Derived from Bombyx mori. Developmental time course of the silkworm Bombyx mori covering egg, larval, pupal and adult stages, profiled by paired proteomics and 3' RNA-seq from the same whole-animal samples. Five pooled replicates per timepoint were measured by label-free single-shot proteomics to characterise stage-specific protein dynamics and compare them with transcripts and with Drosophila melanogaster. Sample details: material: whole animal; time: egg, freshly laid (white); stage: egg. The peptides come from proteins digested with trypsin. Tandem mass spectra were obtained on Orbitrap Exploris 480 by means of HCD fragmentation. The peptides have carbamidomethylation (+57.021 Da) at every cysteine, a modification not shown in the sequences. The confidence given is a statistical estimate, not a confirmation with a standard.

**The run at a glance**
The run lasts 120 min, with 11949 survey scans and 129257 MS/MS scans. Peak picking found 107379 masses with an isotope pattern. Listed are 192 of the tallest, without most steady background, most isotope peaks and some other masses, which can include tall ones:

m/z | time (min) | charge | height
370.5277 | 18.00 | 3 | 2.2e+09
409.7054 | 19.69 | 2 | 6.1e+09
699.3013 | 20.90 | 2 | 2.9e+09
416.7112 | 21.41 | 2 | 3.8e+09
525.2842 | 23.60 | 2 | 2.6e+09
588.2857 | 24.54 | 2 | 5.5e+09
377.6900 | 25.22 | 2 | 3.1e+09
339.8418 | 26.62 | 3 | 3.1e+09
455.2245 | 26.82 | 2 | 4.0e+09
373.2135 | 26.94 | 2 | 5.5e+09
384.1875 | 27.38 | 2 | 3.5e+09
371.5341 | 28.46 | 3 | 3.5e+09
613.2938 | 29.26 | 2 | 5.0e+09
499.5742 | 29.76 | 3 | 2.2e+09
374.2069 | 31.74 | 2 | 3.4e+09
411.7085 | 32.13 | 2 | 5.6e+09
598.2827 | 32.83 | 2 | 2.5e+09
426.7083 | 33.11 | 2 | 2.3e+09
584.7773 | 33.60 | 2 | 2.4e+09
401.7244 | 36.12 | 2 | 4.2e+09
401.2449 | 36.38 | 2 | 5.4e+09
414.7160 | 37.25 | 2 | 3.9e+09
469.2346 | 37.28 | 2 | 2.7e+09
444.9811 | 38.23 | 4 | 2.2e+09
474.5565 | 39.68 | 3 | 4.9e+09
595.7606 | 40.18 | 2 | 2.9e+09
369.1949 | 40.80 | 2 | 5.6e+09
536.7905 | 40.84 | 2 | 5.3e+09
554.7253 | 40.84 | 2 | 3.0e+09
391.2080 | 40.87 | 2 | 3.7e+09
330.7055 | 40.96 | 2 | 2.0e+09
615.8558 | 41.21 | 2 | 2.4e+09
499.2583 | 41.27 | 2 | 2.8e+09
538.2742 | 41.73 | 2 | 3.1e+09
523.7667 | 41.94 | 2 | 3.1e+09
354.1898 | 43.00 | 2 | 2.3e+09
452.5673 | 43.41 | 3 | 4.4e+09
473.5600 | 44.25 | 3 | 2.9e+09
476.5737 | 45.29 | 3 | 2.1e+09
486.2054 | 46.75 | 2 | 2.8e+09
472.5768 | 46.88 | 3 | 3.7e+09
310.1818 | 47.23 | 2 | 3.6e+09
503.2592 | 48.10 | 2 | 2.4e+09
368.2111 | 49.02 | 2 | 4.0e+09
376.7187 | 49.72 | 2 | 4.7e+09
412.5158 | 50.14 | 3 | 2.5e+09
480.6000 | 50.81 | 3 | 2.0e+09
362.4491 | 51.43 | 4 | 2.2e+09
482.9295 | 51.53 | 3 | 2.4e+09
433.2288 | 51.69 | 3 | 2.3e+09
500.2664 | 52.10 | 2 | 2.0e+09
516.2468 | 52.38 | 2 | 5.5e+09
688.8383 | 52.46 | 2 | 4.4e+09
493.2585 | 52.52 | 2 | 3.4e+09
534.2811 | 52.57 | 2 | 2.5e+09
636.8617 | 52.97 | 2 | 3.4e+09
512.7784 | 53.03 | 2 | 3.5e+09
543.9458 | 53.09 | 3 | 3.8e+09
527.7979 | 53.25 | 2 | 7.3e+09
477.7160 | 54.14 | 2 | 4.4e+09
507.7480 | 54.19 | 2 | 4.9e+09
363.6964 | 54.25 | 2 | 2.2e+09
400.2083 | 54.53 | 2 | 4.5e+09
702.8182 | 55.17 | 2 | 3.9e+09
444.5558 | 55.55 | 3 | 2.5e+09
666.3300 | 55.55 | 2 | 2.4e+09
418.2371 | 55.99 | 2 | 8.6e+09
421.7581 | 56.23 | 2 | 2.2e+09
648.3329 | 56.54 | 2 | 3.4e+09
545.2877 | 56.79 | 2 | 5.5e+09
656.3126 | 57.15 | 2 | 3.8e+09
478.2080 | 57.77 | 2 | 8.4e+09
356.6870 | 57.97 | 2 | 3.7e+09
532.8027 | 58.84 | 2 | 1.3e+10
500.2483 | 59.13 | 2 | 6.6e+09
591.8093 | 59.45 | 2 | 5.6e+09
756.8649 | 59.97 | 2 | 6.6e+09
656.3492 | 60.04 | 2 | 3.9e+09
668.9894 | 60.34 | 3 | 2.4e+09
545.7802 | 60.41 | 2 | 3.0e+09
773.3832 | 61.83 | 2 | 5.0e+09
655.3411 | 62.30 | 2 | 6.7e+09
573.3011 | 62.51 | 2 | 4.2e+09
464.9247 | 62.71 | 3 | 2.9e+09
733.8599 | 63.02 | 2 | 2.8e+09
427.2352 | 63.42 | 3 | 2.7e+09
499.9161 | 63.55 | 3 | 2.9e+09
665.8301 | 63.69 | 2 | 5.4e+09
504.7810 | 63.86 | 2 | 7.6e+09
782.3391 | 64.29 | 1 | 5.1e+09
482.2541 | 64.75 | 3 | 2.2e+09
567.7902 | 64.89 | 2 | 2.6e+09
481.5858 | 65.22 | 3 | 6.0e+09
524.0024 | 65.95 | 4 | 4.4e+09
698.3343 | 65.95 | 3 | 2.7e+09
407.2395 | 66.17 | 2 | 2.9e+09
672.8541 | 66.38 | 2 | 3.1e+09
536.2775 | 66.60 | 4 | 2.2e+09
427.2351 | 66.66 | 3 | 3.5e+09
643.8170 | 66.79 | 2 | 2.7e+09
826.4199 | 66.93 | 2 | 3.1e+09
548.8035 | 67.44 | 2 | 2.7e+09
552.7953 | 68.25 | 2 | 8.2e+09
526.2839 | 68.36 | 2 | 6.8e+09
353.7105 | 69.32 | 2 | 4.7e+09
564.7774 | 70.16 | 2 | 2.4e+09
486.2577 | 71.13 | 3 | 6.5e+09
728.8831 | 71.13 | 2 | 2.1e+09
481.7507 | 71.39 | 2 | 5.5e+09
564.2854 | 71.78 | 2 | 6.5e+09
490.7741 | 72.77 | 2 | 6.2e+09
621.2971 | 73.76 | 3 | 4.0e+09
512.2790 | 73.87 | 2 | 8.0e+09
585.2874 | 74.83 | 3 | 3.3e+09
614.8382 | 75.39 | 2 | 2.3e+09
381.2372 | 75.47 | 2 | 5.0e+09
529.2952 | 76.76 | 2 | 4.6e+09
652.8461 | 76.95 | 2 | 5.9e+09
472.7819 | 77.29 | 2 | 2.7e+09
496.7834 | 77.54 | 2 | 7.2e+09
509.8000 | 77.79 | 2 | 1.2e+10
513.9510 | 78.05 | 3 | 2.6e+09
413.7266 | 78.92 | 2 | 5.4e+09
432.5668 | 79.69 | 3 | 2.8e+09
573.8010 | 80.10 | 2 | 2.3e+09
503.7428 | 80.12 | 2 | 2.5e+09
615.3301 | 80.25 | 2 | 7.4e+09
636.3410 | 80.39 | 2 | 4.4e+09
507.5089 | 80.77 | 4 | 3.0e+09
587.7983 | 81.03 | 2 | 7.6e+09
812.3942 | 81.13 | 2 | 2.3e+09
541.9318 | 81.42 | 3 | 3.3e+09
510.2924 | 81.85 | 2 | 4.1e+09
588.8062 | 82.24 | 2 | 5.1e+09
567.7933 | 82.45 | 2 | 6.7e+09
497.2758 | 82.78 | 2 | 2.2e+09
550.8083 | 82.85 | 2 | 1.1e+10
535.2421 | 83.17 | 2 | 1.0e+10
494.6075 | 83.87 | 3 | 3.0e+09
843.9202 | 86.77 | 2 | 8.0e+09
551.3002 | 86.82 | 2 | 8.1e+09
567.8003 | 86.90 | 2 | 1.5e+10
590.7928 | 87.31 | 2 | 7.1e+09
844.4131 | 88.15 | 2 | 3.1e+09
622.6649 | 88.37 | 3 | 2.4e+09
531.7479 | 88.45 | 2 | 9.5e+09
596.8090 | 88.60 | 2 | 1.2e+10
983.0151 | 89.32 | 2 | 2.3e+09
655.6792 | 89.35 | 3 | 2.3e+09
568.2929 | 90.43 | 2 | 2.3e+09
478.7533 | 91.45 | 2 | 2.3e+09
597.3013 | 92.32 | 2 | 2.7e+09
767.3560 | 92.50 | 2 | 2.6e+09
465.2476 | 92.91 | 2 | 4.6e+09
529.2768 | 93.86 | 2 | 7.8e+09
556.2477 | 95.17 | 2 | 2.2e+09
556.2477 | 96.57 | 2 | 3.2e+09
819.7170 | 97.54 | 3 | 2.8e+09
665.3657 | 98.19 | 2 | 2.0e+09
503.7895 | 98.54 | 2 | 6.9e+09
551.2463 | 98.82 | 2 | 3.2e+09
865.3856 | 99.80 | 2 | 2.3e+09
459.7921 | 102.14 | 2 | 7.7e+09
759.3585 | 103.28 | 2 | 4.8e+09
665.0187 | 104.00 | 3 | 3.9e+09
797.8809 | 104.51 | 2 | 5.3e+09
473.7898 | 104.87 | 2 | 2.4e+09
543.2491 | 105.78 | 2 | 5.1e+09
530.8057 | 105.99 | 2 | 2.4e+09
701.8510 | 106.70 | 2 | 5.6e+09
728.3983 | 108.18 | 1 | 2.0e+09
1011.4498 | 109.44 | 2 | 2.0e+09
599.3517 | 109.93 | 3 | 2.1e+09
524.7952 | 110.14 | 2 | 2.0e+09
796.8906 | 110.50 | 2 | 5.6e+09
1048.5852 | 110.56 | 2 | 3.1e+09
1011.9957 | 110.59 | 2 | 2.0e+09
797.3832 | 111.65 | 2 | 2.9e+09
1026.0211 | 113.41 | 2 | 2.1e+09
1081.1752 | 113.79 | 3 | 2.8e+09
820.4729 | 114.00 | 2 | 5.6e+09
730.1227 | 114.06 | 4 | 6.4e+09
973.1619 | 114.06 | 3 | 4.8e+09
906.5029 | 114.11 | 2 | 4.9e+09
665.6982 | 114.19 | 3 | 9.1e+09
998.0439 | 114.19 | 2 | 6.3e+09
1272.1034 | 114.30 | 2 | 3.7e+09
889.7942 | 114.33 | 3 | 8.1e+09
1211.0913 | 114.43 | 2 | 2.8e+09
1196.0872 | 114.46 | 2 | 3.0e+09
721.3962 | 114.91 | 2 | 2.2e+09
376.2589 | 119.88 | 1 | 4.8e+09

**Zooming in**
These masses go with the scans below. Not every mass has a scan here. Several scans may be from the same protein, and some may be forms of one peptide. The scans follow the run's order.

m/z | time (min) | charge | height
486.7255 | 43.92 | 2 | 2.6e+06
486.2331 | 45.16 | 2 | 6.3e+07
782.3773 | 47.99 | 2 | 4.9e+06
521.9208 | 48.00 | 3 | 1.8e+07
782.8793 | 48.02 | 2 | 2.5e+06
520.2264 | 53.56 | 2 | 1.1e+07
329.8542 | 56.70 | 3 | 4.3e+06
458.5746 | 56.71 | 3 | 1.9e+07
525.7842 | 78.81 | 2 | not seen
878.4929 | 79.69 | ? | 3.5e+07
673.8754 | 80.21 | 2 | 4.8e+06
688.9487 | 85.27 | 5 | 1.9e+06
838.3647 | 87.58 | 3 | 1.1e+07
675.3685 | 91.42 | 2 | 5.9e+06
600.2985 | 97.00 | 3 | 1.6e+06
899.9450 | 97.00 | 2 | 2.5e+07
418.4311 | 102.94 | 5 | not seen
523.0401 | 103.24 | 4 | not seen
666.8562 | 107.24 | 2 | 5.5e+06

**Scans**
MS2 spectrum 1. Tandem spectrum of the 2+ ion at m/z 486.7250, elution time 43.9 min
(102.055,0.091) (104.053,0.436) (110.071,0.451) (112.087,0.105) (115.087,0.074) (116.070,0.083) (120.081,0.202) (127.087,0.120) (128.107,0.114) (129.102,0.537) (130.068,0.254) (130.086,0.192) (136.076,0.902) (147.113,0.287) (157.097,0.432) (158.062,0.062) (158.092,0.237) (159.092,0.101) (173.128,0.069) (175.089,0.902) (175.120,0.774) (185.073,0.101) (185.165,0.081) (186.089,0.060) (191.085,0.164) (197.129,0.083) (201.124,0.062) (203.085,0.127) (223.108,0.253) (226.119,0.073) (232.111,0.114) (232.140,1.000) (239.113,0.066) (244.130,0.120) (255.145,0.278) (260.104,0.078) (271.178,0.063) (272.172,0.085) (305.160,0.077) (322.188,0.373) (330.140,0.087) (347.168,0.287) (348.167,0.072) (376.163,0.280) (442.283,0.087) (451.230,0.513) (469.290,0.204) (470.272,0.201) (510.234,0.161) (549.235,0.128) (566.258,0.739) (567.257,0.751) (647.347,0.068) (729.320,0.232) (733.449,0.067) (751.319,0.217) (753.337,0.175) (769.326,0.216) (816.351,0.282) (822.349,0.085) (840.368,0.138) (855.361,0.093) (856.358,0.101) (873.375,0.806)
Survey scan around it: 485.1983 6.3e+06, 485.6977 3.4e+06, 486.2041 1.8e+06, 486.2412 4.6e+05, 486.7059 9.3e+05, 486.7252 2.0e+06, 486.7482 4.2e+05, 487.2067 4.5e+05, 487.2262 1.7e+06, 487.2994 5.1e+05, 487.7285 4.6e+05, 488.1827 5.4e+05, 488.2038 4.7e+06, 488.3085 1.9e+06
Candidate: VGSYN[Deamidated]EFR (confident, 98%)
Fragment ions: 175.120 = y1; 322.188 = y2; 451.230 = y3; 566.258 = y4; 729.320 = y5; 816.351 = y6; 873.375 = y7; 157.097 = b2; 244.130 = b3; 158.092 = y1-17; 305.160 = y2-17; 549.235 = y4-17; 855.361 = y7-18; 226.119 = b3-18; 129.102 = a2; 102.055 = Imm-E; 112.087 = Imm-R-17; 120.081 = Imm-F; 136.076 = Imm-Y; 856.358 = y7-18 isotope

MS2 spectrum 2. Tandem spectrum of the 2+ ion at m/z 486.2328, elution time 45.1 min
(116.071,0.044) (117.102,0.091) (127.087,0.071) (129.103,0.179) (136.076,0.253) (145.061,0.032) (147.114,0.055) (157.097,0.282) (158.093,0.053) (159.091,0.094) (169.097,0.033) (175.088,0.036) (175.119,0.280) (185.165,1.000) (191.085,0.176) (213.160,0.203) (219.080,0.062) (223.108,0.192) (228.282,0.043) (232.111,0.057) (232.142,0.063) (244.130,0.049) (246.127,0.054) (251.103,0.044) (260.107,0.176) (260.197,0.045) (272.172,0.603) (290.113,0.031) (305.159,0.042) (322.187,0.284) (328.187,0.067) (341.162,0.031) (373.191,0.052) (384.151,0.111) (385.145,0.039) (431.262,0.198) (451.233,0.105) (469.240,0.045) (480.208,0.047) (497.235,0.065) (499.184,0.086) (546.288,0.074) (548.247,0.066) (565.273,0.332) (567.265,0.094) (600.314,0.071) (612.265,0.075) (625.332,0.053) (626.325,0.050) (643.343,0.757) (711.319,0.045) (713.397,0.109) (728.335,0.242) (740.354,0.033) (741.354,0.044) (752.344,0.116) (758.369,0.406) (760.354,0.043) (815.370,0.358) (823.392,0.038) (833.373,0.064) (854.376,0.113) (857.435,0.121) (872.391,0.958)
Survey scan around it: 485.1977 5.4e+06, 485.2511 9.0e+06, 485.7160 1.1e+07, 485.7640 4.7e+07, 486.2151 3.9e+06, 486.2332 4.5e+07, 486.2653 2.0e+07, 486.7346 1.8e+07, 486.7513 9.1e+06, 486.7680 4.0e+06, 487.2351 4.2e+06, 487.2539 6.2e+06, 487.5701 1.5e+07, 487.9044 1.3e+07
Against scan 1, this peptide measures about 0.98 Da lighter. Shared peaks include that scan's b2, b3, y1, y2 and y3. Shifted by that mass: that scan's y4 to 565.273, y5 to 728.335, y6 to 815.370, y7 to 872.391.
Candidate: VGSYNEFR (confident, 99%)
Fragment ions: 175.119 = y1; 322.187 = y2; 451.233 = y3; 565.273 = y4; 728.335 = y5; 815.370 = y6; 872.391 = y7; 157.097 = b2; 244.130 = b3; 158.093 = y1-17; 305.159 = y2-17; 548.247 = y4-17; 854.376 = y7-18; 129.103 = a2; 136.076 = Imm-Y

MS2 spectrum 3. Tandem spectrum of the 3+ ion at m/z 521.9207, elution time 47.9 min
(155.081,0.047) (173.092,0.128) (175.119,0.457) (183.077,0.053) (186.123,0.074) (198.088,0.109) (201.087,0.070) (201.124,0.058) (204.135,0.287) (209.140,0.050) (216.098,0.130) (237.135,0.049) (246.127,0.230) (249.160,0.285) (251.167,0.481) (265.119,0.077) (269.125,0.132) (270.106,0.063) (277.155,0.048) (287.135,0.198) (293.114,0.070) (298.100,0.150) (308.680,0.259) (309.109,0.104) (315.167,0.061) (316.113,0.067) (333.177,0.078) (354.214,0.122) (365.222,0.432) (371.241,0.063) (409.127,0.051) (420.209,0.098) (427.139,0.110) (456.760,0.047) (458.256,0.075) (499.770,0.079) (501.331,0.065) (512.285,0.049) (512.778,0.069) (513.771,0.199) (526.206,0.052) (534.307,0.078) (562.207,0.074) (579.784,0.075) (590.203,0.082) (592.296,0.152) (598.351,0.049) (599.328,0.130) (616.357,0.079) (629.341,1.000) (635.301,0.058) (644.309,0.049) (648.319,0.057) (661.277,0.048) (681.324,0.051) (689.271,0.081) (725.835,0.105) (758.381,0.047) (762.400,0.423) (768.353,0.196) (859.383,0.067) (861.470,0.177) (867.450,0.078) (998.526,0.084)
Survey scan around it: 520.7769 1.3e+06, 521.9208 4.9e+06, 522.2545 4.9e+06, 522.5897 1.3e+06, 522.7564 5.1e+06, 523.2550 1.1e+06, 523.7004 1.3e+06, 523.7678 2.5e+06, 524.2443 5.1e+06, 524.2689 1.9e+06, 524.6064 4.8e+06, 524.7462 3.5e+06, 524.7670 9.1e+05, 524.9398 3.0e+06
Candidate: IYECHVGIATSEGK (confident, 99%)
Fragment ions: 204.135 = y2; 333.177 = y3; 420.209 = y4; 592.296 = y6; 762.400 = y8; 861.470 = y9; 998.526 = y10; 499.770 = y10^2+; 579.784 = y11^2+; 644.309 = y12^2+; 725.835 = y13^2+; 277.155 = b2; 859.383 = b7; 186.123 = y2-18; 315.167 = y3-18; 635.301 = y12-18^2+; 249.160 = a2; 409.127 = int. ECH-18; 427.139 = int. ECH; 526.206 = int. ECHV; 590.203 = int. YECH

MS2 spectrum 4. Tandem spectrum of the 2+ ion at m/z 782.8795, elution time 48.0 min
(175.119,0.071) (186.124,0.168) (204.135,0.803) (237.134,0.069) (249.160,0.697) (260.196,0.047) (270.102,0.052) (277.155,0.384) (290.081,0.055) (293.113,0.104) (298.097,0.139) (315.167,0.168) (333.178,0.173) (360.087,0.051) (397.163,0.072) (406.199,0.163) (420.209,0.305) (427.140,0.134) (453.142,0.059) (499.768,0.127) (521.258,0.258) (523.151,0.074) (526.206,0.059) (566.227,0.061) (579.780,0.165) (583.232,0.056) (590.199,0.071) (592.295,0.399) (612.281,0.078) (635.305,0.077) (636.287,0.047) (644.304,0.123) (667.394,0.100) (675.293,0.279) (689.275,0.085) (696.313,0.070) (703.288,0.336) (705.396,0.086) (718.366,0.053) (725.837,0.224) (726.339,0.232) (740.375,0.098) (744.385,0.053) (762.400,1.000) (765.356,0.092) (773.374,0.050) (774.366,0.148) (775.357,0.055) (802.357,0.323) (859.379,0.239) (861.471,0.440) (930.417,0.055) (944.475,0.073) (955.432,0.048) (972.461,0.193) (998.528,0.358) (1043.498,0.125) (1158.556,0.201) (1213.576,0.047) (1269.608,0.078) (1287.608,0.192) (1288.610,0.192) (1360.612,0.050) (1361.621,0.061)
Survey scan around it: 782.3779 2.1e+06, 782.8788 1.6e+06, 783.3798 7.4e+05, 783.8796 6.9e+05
Candidate: IYECHVGIATSEGK selected as M+1 (confident, 99%)
Fragment ions: 204.135 = y2; 333.178 = y3; 420.209 = y4; 521.258 = y5; 592.295 = y6; 762.400 = y8; 861.471 = y9; 998.528 = y10; 499.768 = y10^2+; 1158.556 = y11; 579.780 = y11^2+; 1287.608 = y12; 644.304 = y12^2+; 725.837 = y13^2+; 277.155 = b2; 406.199 = b3; 566.227 = b4; 703.288 = b5; 802.357 = b6; 859.379 = b7; 972.461 = b8; 1043.498 = b9; 1360.612 = b12; 186.124 = y2-18; 315.167 = y3-18; 744.385 = y8-18; 635.305 = y12-18^2+; 1213.576 = b11-18; 249.160 = a2; 675.293 = a5; 774.366 = a6; 773.374 = precursor-18^2+; 237.134 = int. HV; 270.102 = int. CH-28; 290.081 = int. EC; 293.113 = int. YE; 298.097 = int. CH; 397.163 = int. CHV; 427.140 = int. ECH; 453.142 = int. YEC; 526.206 = int. ECHV; 726.339 = y13^2+ isotope; 1288.610 = y12 isotope; 1361.621 = b12 isotope

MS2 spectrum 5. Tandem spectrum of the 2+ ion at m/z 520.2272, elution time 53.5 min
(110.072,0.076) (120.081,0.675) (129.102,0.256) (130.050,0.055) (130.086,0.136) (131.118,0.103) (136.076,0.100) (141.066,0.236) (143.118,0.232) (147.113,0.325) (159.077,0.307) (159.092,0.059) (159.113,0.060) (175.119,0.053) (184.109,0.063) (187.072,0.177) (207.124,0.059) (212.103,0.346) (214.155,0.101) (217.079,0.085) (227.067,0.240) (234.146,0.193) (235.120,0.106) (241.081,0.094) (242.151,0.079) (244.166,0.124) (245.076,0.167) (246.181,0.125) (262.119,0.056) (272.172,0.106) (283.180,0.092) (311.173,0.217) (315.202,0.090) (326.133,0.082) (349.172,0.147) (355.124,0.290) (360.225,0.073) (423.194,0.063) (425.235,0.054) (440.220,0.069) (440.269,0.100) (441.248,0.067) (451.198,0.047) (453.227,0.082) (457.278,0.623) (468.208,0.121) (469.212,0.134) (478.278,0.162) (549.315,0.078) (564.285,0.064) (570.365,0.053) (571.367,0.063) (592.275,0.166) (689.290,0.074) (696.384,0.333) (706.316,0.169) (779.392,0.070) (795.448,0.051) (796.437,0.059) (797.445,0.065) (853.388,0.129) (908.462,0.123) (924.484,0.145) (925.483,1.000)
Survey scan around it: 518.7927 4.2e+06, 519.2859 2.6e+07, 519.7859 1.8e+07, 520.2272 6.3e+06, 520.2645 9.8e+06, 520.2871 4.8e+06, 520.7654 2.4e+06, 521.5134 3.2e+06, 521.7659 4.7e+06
Candidate: GEFNGWDSK (probable, 95%)
Fragment ions: 147.113 = y1; 234.146 = y2; 349.172 = y3; 592.275 = y5; 706.316 = y6; 853.388 = y7; 187.072 = b2; 129.102 = y1-18; 130.086 = y1-17; 689.290 = y6-17; 159.077 = a2; 120.081 = Imm-F; 159.092 = Imm-W

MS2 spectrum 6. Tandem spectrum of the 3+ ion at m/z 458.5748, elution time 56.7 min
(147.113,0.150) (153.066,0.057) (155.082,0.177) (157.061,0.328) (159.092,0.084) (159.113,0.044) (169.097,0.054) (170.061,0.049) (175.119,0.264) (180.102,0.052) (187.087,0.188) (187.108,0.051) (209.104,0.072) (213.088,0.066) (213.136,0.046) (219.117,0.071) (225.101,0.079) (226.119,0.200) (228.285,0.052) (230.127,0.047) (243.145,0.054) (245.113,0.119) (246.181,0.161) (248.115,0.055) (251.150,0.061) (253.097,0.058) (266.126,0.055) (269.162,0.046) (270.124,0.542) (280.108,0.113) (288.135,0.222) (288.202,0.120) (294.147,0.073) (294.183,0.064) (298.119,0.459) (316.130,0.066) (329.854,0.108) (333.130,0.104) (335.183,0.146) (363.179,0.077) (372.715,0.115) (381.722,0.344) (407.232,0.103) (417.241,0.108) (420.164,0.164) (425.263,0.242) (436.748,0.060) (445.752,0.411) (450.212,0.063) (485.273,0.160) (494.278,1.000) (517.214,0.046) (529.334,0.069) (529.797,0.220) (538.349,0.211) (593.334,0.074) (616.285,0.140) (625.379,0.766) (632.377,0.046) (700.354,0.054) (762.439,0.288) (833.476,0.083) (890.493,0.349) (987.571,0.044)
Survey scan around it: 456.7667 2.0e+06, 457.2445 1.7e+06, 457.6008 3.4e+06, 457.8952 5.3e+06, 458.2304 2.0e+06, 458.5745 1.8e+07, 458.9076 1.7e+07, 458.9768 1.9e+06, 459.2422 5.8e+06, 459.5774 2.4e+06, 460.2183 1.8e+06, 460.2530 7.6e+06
Candidate: EWAPGAHSLHLR (confident, 99%)
Fragment ions: 175.119 = y1; 288.202 = y2; 425.263 = y3; 213.136 = y3^2+; 538.349 = y4; 625.379 = y5; 762.439 = y6; 381.722 = y6^2+; 833.476 = y7; 417.241 = y7^2+; 890.493 = y8; 445.752 = y8^2+; 494.278 = y9^2+; 329.854 = y9^3+; 529.797 = y10^2+; 316.130 = b2; 372.715 = y6-18^2+; 436.748 = y8-18^2+; 485.273 = y9-18^2+; 298.119 = b2-18; 288.135 = a2; 155.082 = int. PG; 169.097 = int. AP; 209.104 = int. AH; 226.119 = int. APG; 251.150 = int. LH; 266.126 = int. GAH; 363.179 = int. PGAH; 450.212 = int. PGAHS; 159.092 = Imm-W

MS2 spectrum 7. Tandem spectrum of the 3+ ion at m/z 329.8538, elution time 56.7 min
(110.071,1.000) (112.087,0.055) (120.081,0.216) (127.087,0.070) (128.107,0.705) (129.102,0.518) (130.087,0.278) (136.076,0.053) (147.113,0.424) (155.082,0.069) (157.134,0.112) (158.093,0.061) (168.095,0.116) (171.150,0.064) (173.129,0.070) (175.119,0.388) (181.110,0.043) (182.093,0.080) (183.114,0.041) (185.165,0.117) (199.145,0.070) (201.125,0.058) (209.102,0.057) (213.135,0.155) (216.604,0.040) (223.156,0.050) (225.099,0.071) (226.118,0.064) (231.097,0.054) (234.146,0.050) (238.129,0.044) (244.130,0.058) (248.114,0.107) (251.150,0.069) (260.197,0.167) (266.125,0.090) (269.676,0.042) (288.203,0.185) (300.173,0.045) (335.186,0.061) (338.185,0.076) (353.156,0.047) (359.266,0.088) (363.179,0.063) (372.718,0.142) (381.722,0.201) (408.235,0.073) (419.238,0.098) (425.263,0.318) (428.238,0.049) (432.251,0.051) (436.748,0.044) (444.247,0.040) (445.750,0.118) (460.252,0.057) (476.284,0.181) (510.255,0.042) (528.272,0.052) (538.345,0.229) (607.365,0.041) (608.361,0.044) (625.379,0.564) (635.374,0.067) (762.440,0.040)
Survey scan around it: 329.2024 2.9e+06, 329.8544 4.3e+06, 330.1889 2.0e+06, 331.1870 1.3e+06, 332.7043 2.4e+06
Relative to scan 6, the neutral mass is about 386.16 Da lighter. The two peak together, so the shorter may have broken off the longer in the ion source. The peaks in common include scan 6's y2, y3, y3^2+, y4, y5, y6, y6^2+ and y8^2+.
Candidate: PGAHSLHLR (confident, 99%)
Fragment ions: 175.119 = y1; 288.203 = y2; 425.263 = y3; 213.135 = y3^2+; 538.345 = y4; 269.676 = y4^2+; 625.379 = y5; 762.440 = y6; 381.722 = y6^2+; 445.750 = y8^2+; 155.082 = b2; 226.118 = b3; 363.179 = b4; 182.093 = b4^2+; 158.093 = y1-17; 408.235 = y3-17; 607.365 = y5-18; 372.718 = y6-18^2+; 436.748 = y8-18^2+; 216.604 = b5-18^2+; 127.087 = a2; 335.186 = a4; 173.129 = int. SL-28; 181.110 = int. AH-28; 183.114 = int. SL-18; 201.125 = int. SL; 209.102 = int. AH; 223.156 = int. LH-28; 225.099 = int. HS; 251.150 = int. LH; 266.125 = int. GAH; 338.185 = int. HSL; 353.156 = int. GAHS; 110.071 = Imm-H; 112.087 = Imm-R-17

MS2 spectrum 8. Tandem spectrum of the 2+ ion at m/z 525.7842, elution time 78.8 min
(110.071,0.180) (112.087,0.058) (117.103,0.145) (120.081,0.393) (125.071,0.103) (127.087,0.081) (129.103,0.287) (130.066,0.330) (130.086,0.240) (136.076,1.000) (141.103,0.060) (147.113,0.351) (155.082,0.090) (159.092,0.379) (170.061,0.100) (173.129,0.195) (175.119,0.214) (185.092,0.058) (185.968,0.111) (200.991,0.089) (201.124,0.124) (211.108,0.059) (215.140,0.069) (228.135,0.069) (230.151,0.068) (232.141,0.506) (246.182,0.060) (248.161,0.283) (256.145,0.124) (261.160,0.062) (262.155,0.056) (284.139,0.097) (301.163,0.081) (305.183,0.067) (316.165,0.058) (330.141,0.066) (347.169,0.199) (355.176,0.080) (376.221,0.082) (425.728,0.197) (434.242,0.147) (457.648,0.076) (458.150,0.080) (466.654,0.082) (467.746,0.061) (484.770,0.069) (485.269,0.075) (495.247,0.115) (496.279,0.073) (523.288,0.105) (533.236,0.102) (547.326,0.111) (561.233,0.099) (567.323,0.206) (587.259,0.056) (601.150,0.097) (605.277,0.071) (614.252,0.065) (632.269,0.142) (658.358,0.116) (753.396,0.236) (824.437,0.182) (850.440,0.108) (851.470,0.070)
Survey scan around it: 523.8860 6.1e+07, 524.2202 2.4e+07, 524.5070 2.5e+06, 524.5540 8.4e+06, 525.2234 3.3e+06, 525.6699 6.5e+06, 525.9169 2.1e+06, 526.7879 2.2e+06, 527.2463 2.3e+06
Candidate: ISPWASYVK (confident, 99%)
Fragment ions: 147.113 = y1; 246.182 = y2; 496.279 = y4; 753.396 = y6; 850.440 = y7; 425.728 = y7^2+; 201.124 = b2; 129.103 = y1-18; 130.086 = y1-17; 173.129 = a2; 355.176 = int. PWA; 605.277 = int. PWASY; 136.076 = Imm-Y; 159.092 = Imm-W

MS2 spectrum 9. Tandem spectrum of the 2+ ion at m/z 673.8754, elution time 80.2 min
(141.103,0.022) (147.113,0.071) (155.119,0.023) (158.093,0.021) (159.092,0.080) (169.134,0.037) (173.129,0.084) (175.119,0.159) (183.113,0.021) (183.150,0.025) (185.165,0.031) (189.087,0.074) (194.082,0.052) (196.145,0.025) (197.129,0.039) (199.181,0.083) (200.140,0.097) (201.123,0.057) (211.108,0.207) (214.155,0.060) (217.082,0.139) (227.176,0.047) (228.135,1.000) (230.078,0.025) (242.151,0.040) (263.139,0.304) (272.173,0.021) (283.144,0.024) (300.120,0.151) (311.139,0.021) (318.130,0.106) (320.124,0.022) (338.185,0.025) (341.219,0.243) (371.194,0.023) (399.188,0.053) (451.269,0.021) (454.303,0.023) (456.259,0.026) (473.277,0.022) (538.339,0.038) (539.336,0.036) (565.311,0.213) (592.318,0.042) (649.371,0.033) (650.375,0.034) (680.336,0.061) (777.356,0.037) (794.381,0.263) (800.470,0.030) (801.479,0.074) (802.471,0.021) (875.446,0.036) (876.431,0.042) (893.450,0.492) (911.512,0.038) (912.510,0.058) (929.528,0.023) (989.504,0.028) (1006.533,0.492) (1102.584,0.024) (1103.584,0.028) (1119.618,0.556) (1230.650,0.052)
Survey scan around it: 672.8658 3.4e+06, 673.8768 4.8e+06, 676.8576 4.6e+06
Candidate: VQIIVNDNLYR (confident, 99%)
Fragment ions: 175.119 = y1; 338.185 = y2; 451.269 = y3; 565.311 = y4; 680.336 = y5; 794.381 = y6; 893.450 = y7; 1006.533 = y8; 1119.618 = y9; 228.135 = b2; 341.219 = b3; 454.303 = b4; 158.093 = y1-17; 777.356 = y6-17; 875.446 = y7-18; 876.431 = y7-17; 989.504 = y8-17; 1102.584 = y9-17; 1230.650 = y10-17; 211.108 = b2-17; 200.140 = a2; 199.181 = int. II-28; 214.155 = int. QI-28; 227.176 = int. II; 230.078 = int. ND; 242.151 = int. QI; 1103.584 = y9-17 isotope

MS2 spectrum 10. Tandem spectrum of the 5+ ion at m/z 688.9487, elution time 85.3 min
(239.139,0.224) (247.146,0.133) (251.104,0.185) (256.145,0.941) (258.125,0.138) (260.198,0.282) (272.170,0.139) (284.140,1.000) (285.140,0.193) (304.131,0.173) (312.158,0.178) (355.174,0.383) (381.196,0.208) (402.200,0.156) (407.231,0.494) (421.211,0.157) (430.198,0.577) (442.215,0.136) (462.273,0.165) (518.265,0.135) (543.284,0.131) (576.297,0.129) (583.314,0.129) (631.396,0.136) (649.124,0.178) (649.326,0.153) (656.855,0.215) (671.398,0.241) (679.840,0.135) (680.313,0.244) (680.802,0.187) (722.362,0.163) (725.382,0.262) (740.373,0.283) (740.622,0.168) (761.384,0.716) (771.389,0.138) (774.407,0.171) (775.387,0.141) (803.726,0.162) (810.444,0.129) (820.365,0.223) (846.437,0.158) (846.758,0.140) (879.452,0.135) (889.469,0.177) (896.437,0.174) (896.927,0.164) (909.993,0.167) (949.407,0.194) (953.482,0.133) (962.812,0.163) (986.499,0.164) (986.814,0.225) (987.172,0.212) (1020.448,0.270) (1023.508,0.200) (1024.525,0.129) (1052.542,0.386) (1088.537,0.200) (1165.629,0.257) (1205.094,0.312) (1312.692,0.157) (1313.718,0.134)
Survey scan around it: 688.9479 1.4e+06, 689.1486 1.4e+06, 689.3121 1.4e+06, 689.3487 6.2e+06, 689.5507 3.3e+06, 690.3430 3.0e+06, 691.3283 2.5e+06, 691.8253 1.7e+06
Candidate: ISPWASYVKPHEGFTYQHFIYKPEQPYK (confident, 99%)
Fragment ions: 407.231 = y3; 761.384 = y6; 381.196 = y6^2+; 889.469 = y7; 1052.542 = y8; 1165.629 = y9; 583.314 = y9^2+; 1312.692 = y10; 656.855 = y10^2+; 725.382 = y11^2+; 1023.508 = y16^2+; 771.389 = y18^3+; 1205.094 = y19^2+; 803.726 = y19^3+; 846.437 = y20^3+; 879.452 = y21^3+; 962.812 = y23^3+; 986.499 = y24^3+; 518.265 = y4-17; 421.211 = int. ASYV

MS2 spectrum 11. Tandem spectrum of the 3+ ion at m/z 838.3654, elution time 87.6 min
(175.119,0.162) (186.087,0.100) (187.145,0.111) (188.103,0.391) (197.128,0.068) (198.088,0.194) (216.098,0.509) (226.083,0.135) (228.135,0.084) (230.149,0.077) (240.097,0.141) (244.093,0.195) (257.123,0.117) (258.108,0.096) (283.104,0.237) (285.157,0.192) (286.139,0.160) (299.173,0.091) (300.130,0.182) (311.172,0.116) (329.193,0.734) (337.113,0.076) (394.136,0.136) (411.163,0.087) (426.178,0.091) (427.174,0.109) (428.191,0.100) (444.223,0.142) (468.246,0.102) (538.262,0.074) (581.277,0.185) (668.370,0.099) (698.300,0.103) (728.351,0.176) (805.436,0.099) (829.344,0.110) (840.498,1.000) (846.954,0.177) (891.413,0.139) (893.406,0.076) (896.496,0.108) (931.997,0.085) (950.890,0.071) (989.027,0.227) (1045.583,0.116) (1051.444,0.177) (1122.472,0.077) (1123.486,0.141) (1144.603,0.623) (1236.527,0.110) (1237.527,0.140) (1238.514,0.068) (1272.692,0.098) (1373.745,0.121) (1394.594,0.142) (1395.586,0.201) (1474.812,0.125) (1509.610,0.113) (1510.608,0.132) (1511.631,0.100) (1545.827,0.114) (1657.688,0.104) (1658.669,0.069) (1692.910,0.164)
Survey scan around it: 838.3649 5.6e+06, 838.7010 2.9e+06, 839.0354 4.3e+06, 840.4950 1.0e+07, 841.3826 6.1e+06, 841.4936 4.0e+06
Candidate: NTLDGLNEFDGTNACYFHDGPR (confident, 99%)
Fragment ions: 175.119 = y1; 329.193 = y3; 444.223 = y4; 581.277 = y5; 891.413 = y7; 1051.444 = y8; 1122.472 = y9; 1236.527 = y10; 1394.594 = y12; 1509.610 = y13; 216.098 = b2; 728.351 = b7; 198.088 = b2-18; 311.172 = b3-18; 188.103 = a2; 285.157 = int. GLN; 286.139 = int. LDG; 1237.527 = y10 isotope; 1395.586 = y12 isotope; 1510.608 = y13 isotope

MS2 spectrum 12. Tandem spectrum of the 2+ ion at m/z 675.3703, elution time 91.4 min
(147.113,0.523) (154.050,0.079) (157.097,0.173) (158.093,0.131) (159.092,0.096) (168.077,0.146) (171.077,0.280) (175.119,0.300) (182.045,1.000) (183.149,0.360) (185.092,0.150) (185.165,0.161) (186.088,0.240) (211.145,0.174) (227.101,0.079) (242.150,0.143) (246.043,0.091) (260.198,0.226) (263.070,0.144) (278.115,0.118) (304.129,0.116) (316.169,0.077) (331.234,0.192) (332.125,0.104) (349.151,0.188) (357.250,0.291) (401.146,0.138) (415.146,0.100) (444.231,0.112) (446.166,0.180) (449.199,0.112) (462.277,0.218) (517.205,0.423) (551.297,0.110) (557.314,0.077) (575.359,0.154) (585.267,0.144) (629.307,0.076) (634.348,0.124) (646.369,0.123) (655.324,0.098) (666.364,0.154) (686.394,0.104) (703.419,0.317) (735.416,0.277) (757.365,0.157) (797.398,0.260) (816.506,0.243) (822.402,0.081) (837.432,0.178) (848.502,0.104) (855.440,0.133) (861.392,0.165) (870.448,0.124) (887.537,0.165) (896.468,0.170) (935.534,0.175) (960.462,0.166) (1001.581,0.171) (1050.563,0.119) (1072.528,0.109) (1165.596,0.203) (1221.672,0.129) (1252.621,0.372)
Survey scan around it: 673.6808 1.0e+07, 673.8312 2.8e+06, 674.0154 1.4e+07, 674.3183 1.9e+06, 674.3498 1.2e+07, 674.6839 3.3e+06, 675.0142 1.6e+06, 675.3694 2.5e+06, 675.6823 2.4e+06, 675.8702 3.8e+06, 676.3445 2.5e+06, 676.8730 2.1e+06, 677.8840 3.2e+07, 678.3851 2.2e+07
Candidate: QGYNAIQIMAIK (probable, 90%)
Fragment ions: 147.113 = y1; 260.198 = y2; 331.234 = y3; 462.277 = y4; 575.359 = y5; 703.419 = y6; 816.506 = y7; 887.537 = y8; 1001.581 = y9; 1221.672 = y11; 186.088 = b2; 349.151 = b3; 686.394 = y6-17; 168.077 = b2-18; 332.125 = b3-17; 446.166 = b4-17; 517.205 = b5-17; 629.307 = b6-18; 757.365 = b7-18; 870.448 = b8-18; 1072.528 = b10-18; 158.093 = a2; 666.364 = precursor-18^2+; 316.169 = int. IMA; 444.231 = int. QIMA
Likely co-fragmented peptide: IVSM[Oxidation]HALSPIVYM[Oxidation]NYVR (3+, m/z 675.68): 175.119 = y1; 551.297 = y4; 655.324 = b6; 855.440 = b8; 861.392 = y6; 960.462 = y7

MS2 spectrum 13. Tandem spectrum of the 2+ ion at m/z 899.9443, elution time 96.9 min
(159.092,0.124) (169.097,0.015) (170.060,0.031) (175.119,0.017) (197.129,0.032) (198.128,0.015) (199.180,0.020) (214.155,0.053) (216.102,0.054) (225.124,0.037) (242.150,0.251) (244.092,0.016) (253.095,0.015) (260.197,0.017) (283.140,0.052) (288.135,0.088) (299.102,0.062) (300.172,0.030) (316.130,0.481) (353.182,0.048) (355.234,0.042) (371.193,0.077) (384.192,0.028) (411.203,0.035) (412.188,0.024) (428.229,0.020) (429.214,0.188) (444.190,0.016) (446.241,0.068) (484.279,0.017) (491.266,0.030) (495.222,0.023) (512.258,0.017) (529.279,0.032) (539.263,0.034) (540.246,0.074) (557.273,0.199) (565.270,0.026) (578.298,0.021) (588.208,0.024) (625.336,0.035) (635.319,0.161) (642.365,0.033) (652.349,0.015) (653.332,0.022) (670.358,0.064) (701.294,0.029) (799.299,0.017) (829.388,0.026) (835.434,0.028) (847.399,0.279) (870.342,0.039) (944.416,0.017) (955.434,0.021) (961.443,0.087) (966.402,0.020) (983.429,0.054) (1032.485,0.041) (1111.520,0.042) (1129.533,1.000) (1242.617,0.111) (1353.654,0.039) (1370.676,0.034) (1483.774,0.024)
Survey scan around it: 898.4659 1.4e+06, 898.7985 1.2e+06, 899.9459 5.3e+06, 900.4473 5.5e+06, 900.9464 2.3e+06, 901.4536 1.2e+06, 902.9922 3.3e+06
Candidate: WEIQIPANPDGSCALK (confident, 99%)
Fragment ions: 260.197 = y2; 491.266 = y4; 578.298 = y5; 635.319 = y6; 847.399 = y8; 961.443 = y9; 1032.485 = y10; 1129.533 = y11; 565.270 = y11^2+; 1242.617 = y12; 1370.676 = y13; 316.130 = b2; 429.214 = b3; 557.273 = b4; 670.358 = b5; 829.388 = y8-18; 944.416 = y9-17; 1111.520 = y11-18; 1353.654 = y13-17; 411.203 = b3-18; 539.263 = b4-18; 540.246 = b4-17; 652.349 = b5-18; 653.332 = b5-17; 288.135 = a2; 529.279 = a4; 642.365 = a5; 169.097 = int. PA; 214.155 = int. IQ-28; 242.150 = int. IQ; 283.140 = int. PAN; 353.182 = int. EIQ-18; 355.234 = int. IQI; 371.193 = int. EIQ; 484.279 = int. EIQI; 495.222 = int. PANPD; 588.208 = int. PDGSCA; 159.092 = Imm-W

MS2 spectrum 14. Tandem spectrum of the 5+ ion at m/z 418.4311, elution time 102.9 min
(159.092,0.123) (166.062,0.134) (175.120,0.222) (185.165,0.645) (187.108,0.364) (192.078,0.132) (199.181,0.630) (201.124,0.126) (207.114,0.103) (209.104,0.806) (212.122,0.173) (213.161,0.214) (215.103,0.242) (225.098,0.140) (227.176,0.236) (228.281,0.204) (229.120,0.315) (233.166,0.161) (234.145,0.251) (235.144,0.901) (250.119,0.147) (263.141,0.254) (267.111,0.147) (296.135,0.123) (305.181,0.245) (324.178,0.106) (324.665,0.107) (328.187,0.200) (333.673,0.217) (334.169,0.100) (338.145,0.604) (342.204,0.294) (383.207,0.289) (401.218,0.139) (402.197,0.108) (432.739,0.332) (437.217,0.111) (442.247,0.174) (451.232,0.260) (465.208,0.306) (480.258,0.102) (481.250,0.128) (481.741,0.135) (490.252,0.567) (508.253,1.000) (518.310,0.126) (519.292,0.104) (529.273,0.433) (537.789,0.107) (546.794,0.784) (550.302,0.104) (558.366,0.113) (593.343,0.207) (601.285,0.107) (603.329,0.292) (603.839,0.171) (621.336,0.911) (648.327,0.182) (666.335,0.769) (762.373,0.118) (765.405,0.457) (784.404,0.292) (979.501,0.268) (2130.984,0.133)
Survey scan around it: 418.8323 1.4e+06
Candidate: AHEIGLYVLLDVVHSHASK (confident, 99%)
Fragment ions: 234.145 = y2; 305.181 = y3; 442.247 = y4; 529.273 = y5; 666.335 = y6; 333.673 = y6^2+; 765.405 = y7; 383.207 = y7^2+; 432.739 = y8^2+; 979.501 = y9; 490.252 = y9^2+; 546.794 = y10^2+; 603.329 = y11^2+; 209.104 = b2; 338.145 = b3; 451.232 = b4; 508.253 = b5; 621.336 = b6; 784.404 = b7; 648.327 = y6-18; 324.665 = y6-18^2+; 481.250 = y9-18^2+; 481.741 = y9-17^2+; 537.789 = y10-18^2+; 603.839 = b11-18^2+; 480.258 = a5; 593.343 = a6; 185.165 = int. VL-28; 187.108 = int. DV-28; 199.181 = int. LL-28; 201.124 = int. LD-28; 213.161 = int. VL; 215.103 = int. DV; 225.098 = int. HS; 227.176 = int. LL; 229.120 = int. LD; 235.144 = int. YV-28; 263.141 = int. YV; 267.111 = int. HE; 296.135 = int. SHA; 328.187 = int. LDV; 342.204 = int. LLD; 437.217 = int. HEIG

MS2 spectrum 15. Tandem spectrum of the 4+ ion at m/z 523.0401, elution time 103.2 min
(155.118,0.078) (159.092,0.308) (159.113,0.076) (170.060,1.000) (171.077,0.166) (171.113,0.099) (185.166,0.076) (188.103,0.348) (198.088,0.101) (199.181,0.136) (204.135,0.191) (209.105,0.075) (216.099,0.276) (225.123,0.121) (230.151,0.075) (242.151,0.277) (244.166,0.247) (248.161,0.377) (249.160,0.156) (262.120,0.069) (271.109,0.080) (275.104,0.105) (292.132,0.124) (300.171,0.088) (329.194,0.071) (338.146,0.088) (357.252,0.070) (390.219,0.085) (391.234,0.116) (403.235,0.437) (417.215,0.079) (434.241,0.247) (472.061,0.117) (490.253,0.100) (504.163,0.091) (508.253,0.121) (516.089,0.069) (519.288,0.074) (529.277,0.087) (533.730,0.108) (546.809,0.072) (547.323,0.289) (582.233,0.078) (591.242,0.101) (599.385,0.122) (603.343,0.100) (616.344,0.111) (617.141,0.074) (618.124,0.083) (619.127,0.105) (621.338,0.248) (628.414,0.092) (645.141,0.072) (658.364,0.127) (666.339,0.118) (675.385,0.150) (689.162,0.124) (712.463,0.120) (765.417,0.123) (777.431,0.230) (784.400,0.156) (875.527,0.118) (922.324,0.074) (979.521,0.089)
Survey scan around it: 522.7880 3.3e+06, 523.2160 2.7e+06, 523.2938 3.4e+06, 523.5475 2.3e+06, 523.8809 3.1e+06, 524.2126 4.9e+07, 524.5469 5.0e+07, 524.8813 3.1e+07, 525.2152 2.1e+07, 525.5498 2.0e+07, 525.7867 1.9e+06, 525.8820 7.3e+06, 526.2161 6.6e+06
Candidate: AHEIGLYVLLDVVHSHASK selected as M+1 (probable, 90%)
Fragment ions: 529.277 = y5; 666.339 = y6; 490.253 = y9^2+; 603.343 = y11^2+; 209.105 = b2; 338.146 = b3; 508.253 = b5; 621.338 = b6; 784.400 = b7

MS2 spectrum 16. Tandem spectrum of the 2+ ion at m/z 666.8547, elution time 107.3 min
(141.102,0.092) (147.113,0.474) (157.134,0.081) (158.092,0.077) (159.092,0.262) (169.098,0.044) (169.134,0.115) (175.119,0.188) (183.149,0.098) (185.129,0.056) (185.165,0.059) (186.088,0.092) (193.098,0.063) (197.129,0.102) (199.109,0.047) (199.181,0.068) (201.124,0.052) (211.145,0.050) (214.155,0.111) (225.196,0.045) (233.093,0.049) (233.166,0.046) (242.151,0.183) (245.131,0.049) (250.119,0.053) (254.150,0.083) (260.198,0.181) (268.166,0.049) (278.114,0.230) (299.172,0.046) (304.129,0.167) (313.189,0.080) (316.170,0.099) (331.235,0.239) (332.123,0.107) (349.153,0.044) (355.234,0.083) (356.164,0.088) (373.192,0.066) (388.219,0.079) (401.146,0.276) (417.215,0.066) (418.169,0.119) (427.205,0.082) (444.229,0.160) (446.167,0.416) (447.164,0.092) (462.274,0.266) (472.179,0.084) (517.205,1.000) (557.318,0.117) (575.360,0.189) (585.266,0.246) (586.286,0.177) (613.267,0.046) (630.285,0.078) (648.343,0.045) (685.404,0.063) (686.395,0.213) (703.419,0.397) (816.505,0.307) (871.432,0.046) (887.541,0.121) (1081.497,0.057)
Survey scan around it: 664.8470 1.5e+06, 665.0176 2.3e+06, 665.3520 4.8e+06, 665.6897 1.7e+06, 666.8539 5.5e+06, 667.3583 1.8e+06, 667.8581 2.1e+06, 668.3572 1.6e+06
Relative to scan 12, this peptide measures about 17.03 Da lighter. Shared peaks include scan 12's y1, y2, y3, y4, y5, y6, y7 and y8. Moved by the same mass: that scan's b3 to 332.123.
Candidate: [Gln->pyro-Glu]-QGYNAIQIMAIK (confident, 99%)
Fragment ions: 147.113 = y1; 260.198 = y2; 331.235 = y3; 462.274 = y4; 575.360 = y5; 703.419 = y6; 816.505 = y7; 887.541 = y8; 332.123 = b3; 446.167 = b4; 517.205 = b5; 630.285 = b6; 871.432 = b8; 686.395 = y6-17; 613.267 = b6-17; 304.129 = a3; 418.169 = a4; 157.134 = int. AI-28; 158.092 = int. NA-28; 185.129 = int. AI; 186.088 = int. NA; 214.155 = int. IQ-28; 242.151 = int. IQ; 245.131 = int. IM; 250.119 = int. YN-28; 278.114 = int. YN; 299.172 = int. NAI; 313.189 = int. AIQ; 316.170 = int. IMA; 349.153 = int. YNA; 355.234 = int. IQI; 373.192 = int. QIM; 444.229 = int. QIMA

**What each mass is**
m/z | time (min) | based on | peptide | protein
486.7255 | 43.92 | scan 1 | VGSYN[Deamidated]EFR | 1,4-alpha-glucan branching enzyme (A0A8R2GAR6)
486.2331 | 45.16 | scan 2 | VGSYNEFR | 1,4-alpha-glucan branching enzyme (A0A8R2GAR6)
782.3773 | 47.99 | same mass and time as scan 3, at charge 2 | IYECHVGIATSEGK | 1,4-alpha-glucan branching enzyme (A0A8R2GAR6)
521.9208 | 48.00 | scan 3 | IYECHVGIATSEGK | 1,4-alpha-glucan branching enzyme (A0A8R2GAR6)
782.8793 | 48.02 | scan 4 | IYECHVGIATSEGK selected as M+1 | 1,4-alpha-glucan branching enzyme (A0A8R2GAR6)
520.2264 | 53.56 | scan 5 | GEFNGWDSK | 1,4-alpha-glucan branching enzyme (A0A8R2GAR6)
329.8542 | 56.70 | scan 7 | PGAHSLHLR | 1,4-alpha-glucan branching enzyme (A0A8R2GAR6)
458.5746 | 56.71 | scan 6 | EWAPGAHSLHLR | 1,4-alpha-glucan branching enzyme (A0A8R2GAR6)
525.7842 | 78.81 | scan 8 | ISPWASYVK | 1,4-alpha-glucan branching enzyme (A0A8R2GAR6)
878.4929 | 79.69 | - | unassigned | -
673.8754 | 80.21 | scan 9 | VQIIVNDNLYR | 1,4-alpha-glucan branching enzyme (A0A8R2GAR6)
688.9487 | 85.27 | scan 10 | ISPWASYVKPHEGFTYQHFIYKPEQPYK | 1,4-alpha-glucan branching enzyme (A0A8R2GAR6)
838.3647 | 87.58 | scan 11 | NTLDGLNEFDGTNACYFHDGPR | 1,4-alpha-glucan branching enzyme (A0A8R2GAR6)
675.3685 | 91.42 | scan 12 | QGYNAIQIMAIK | 1,4-alpha-glucan branching enzyme (A0A8R2GAR6)
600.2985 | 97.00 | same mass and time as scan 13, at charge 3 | WEIQIPANPDGSCALK | 1,4-alpha-glucan branching enzyme (A0A8R2GAR6)
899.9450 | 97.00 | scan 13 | WEIQIPANPDGSCALK | 1,4-alpha-glucan branching enzyme (A0A8R2GAR6)
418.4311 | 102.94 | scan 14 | AHEIGLYVLLDVVHSHASK | 1,4-alpha-glucan branching enzyme (A0A8R2GAR6)
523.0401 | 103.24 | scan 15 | AHEIGLYVLLDVVHSHASK selected as M+1 | 1,4-alpha-glucan branching enzyme (A0A8R2GAR6)
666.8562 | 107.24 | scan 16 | [Gln->pyro-Glu]-QGYNAIQIMAIK | 1,4-alpha-glucan branching enzyme (A0A8R2GAR6)

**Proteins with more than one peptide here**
- Scans 1, 2, 3, 4, 5, 6, 7, 8, 9, 10, 11, 12, 13, 14, 15 and 16: 12 peptides of 1,4-alpha-glucan branching enzyme (A0A8R2GAR6). These scans cover residues 80-100, 112-127, 132-170, 184-205, 215-226 and 261-301 of its 684 residues.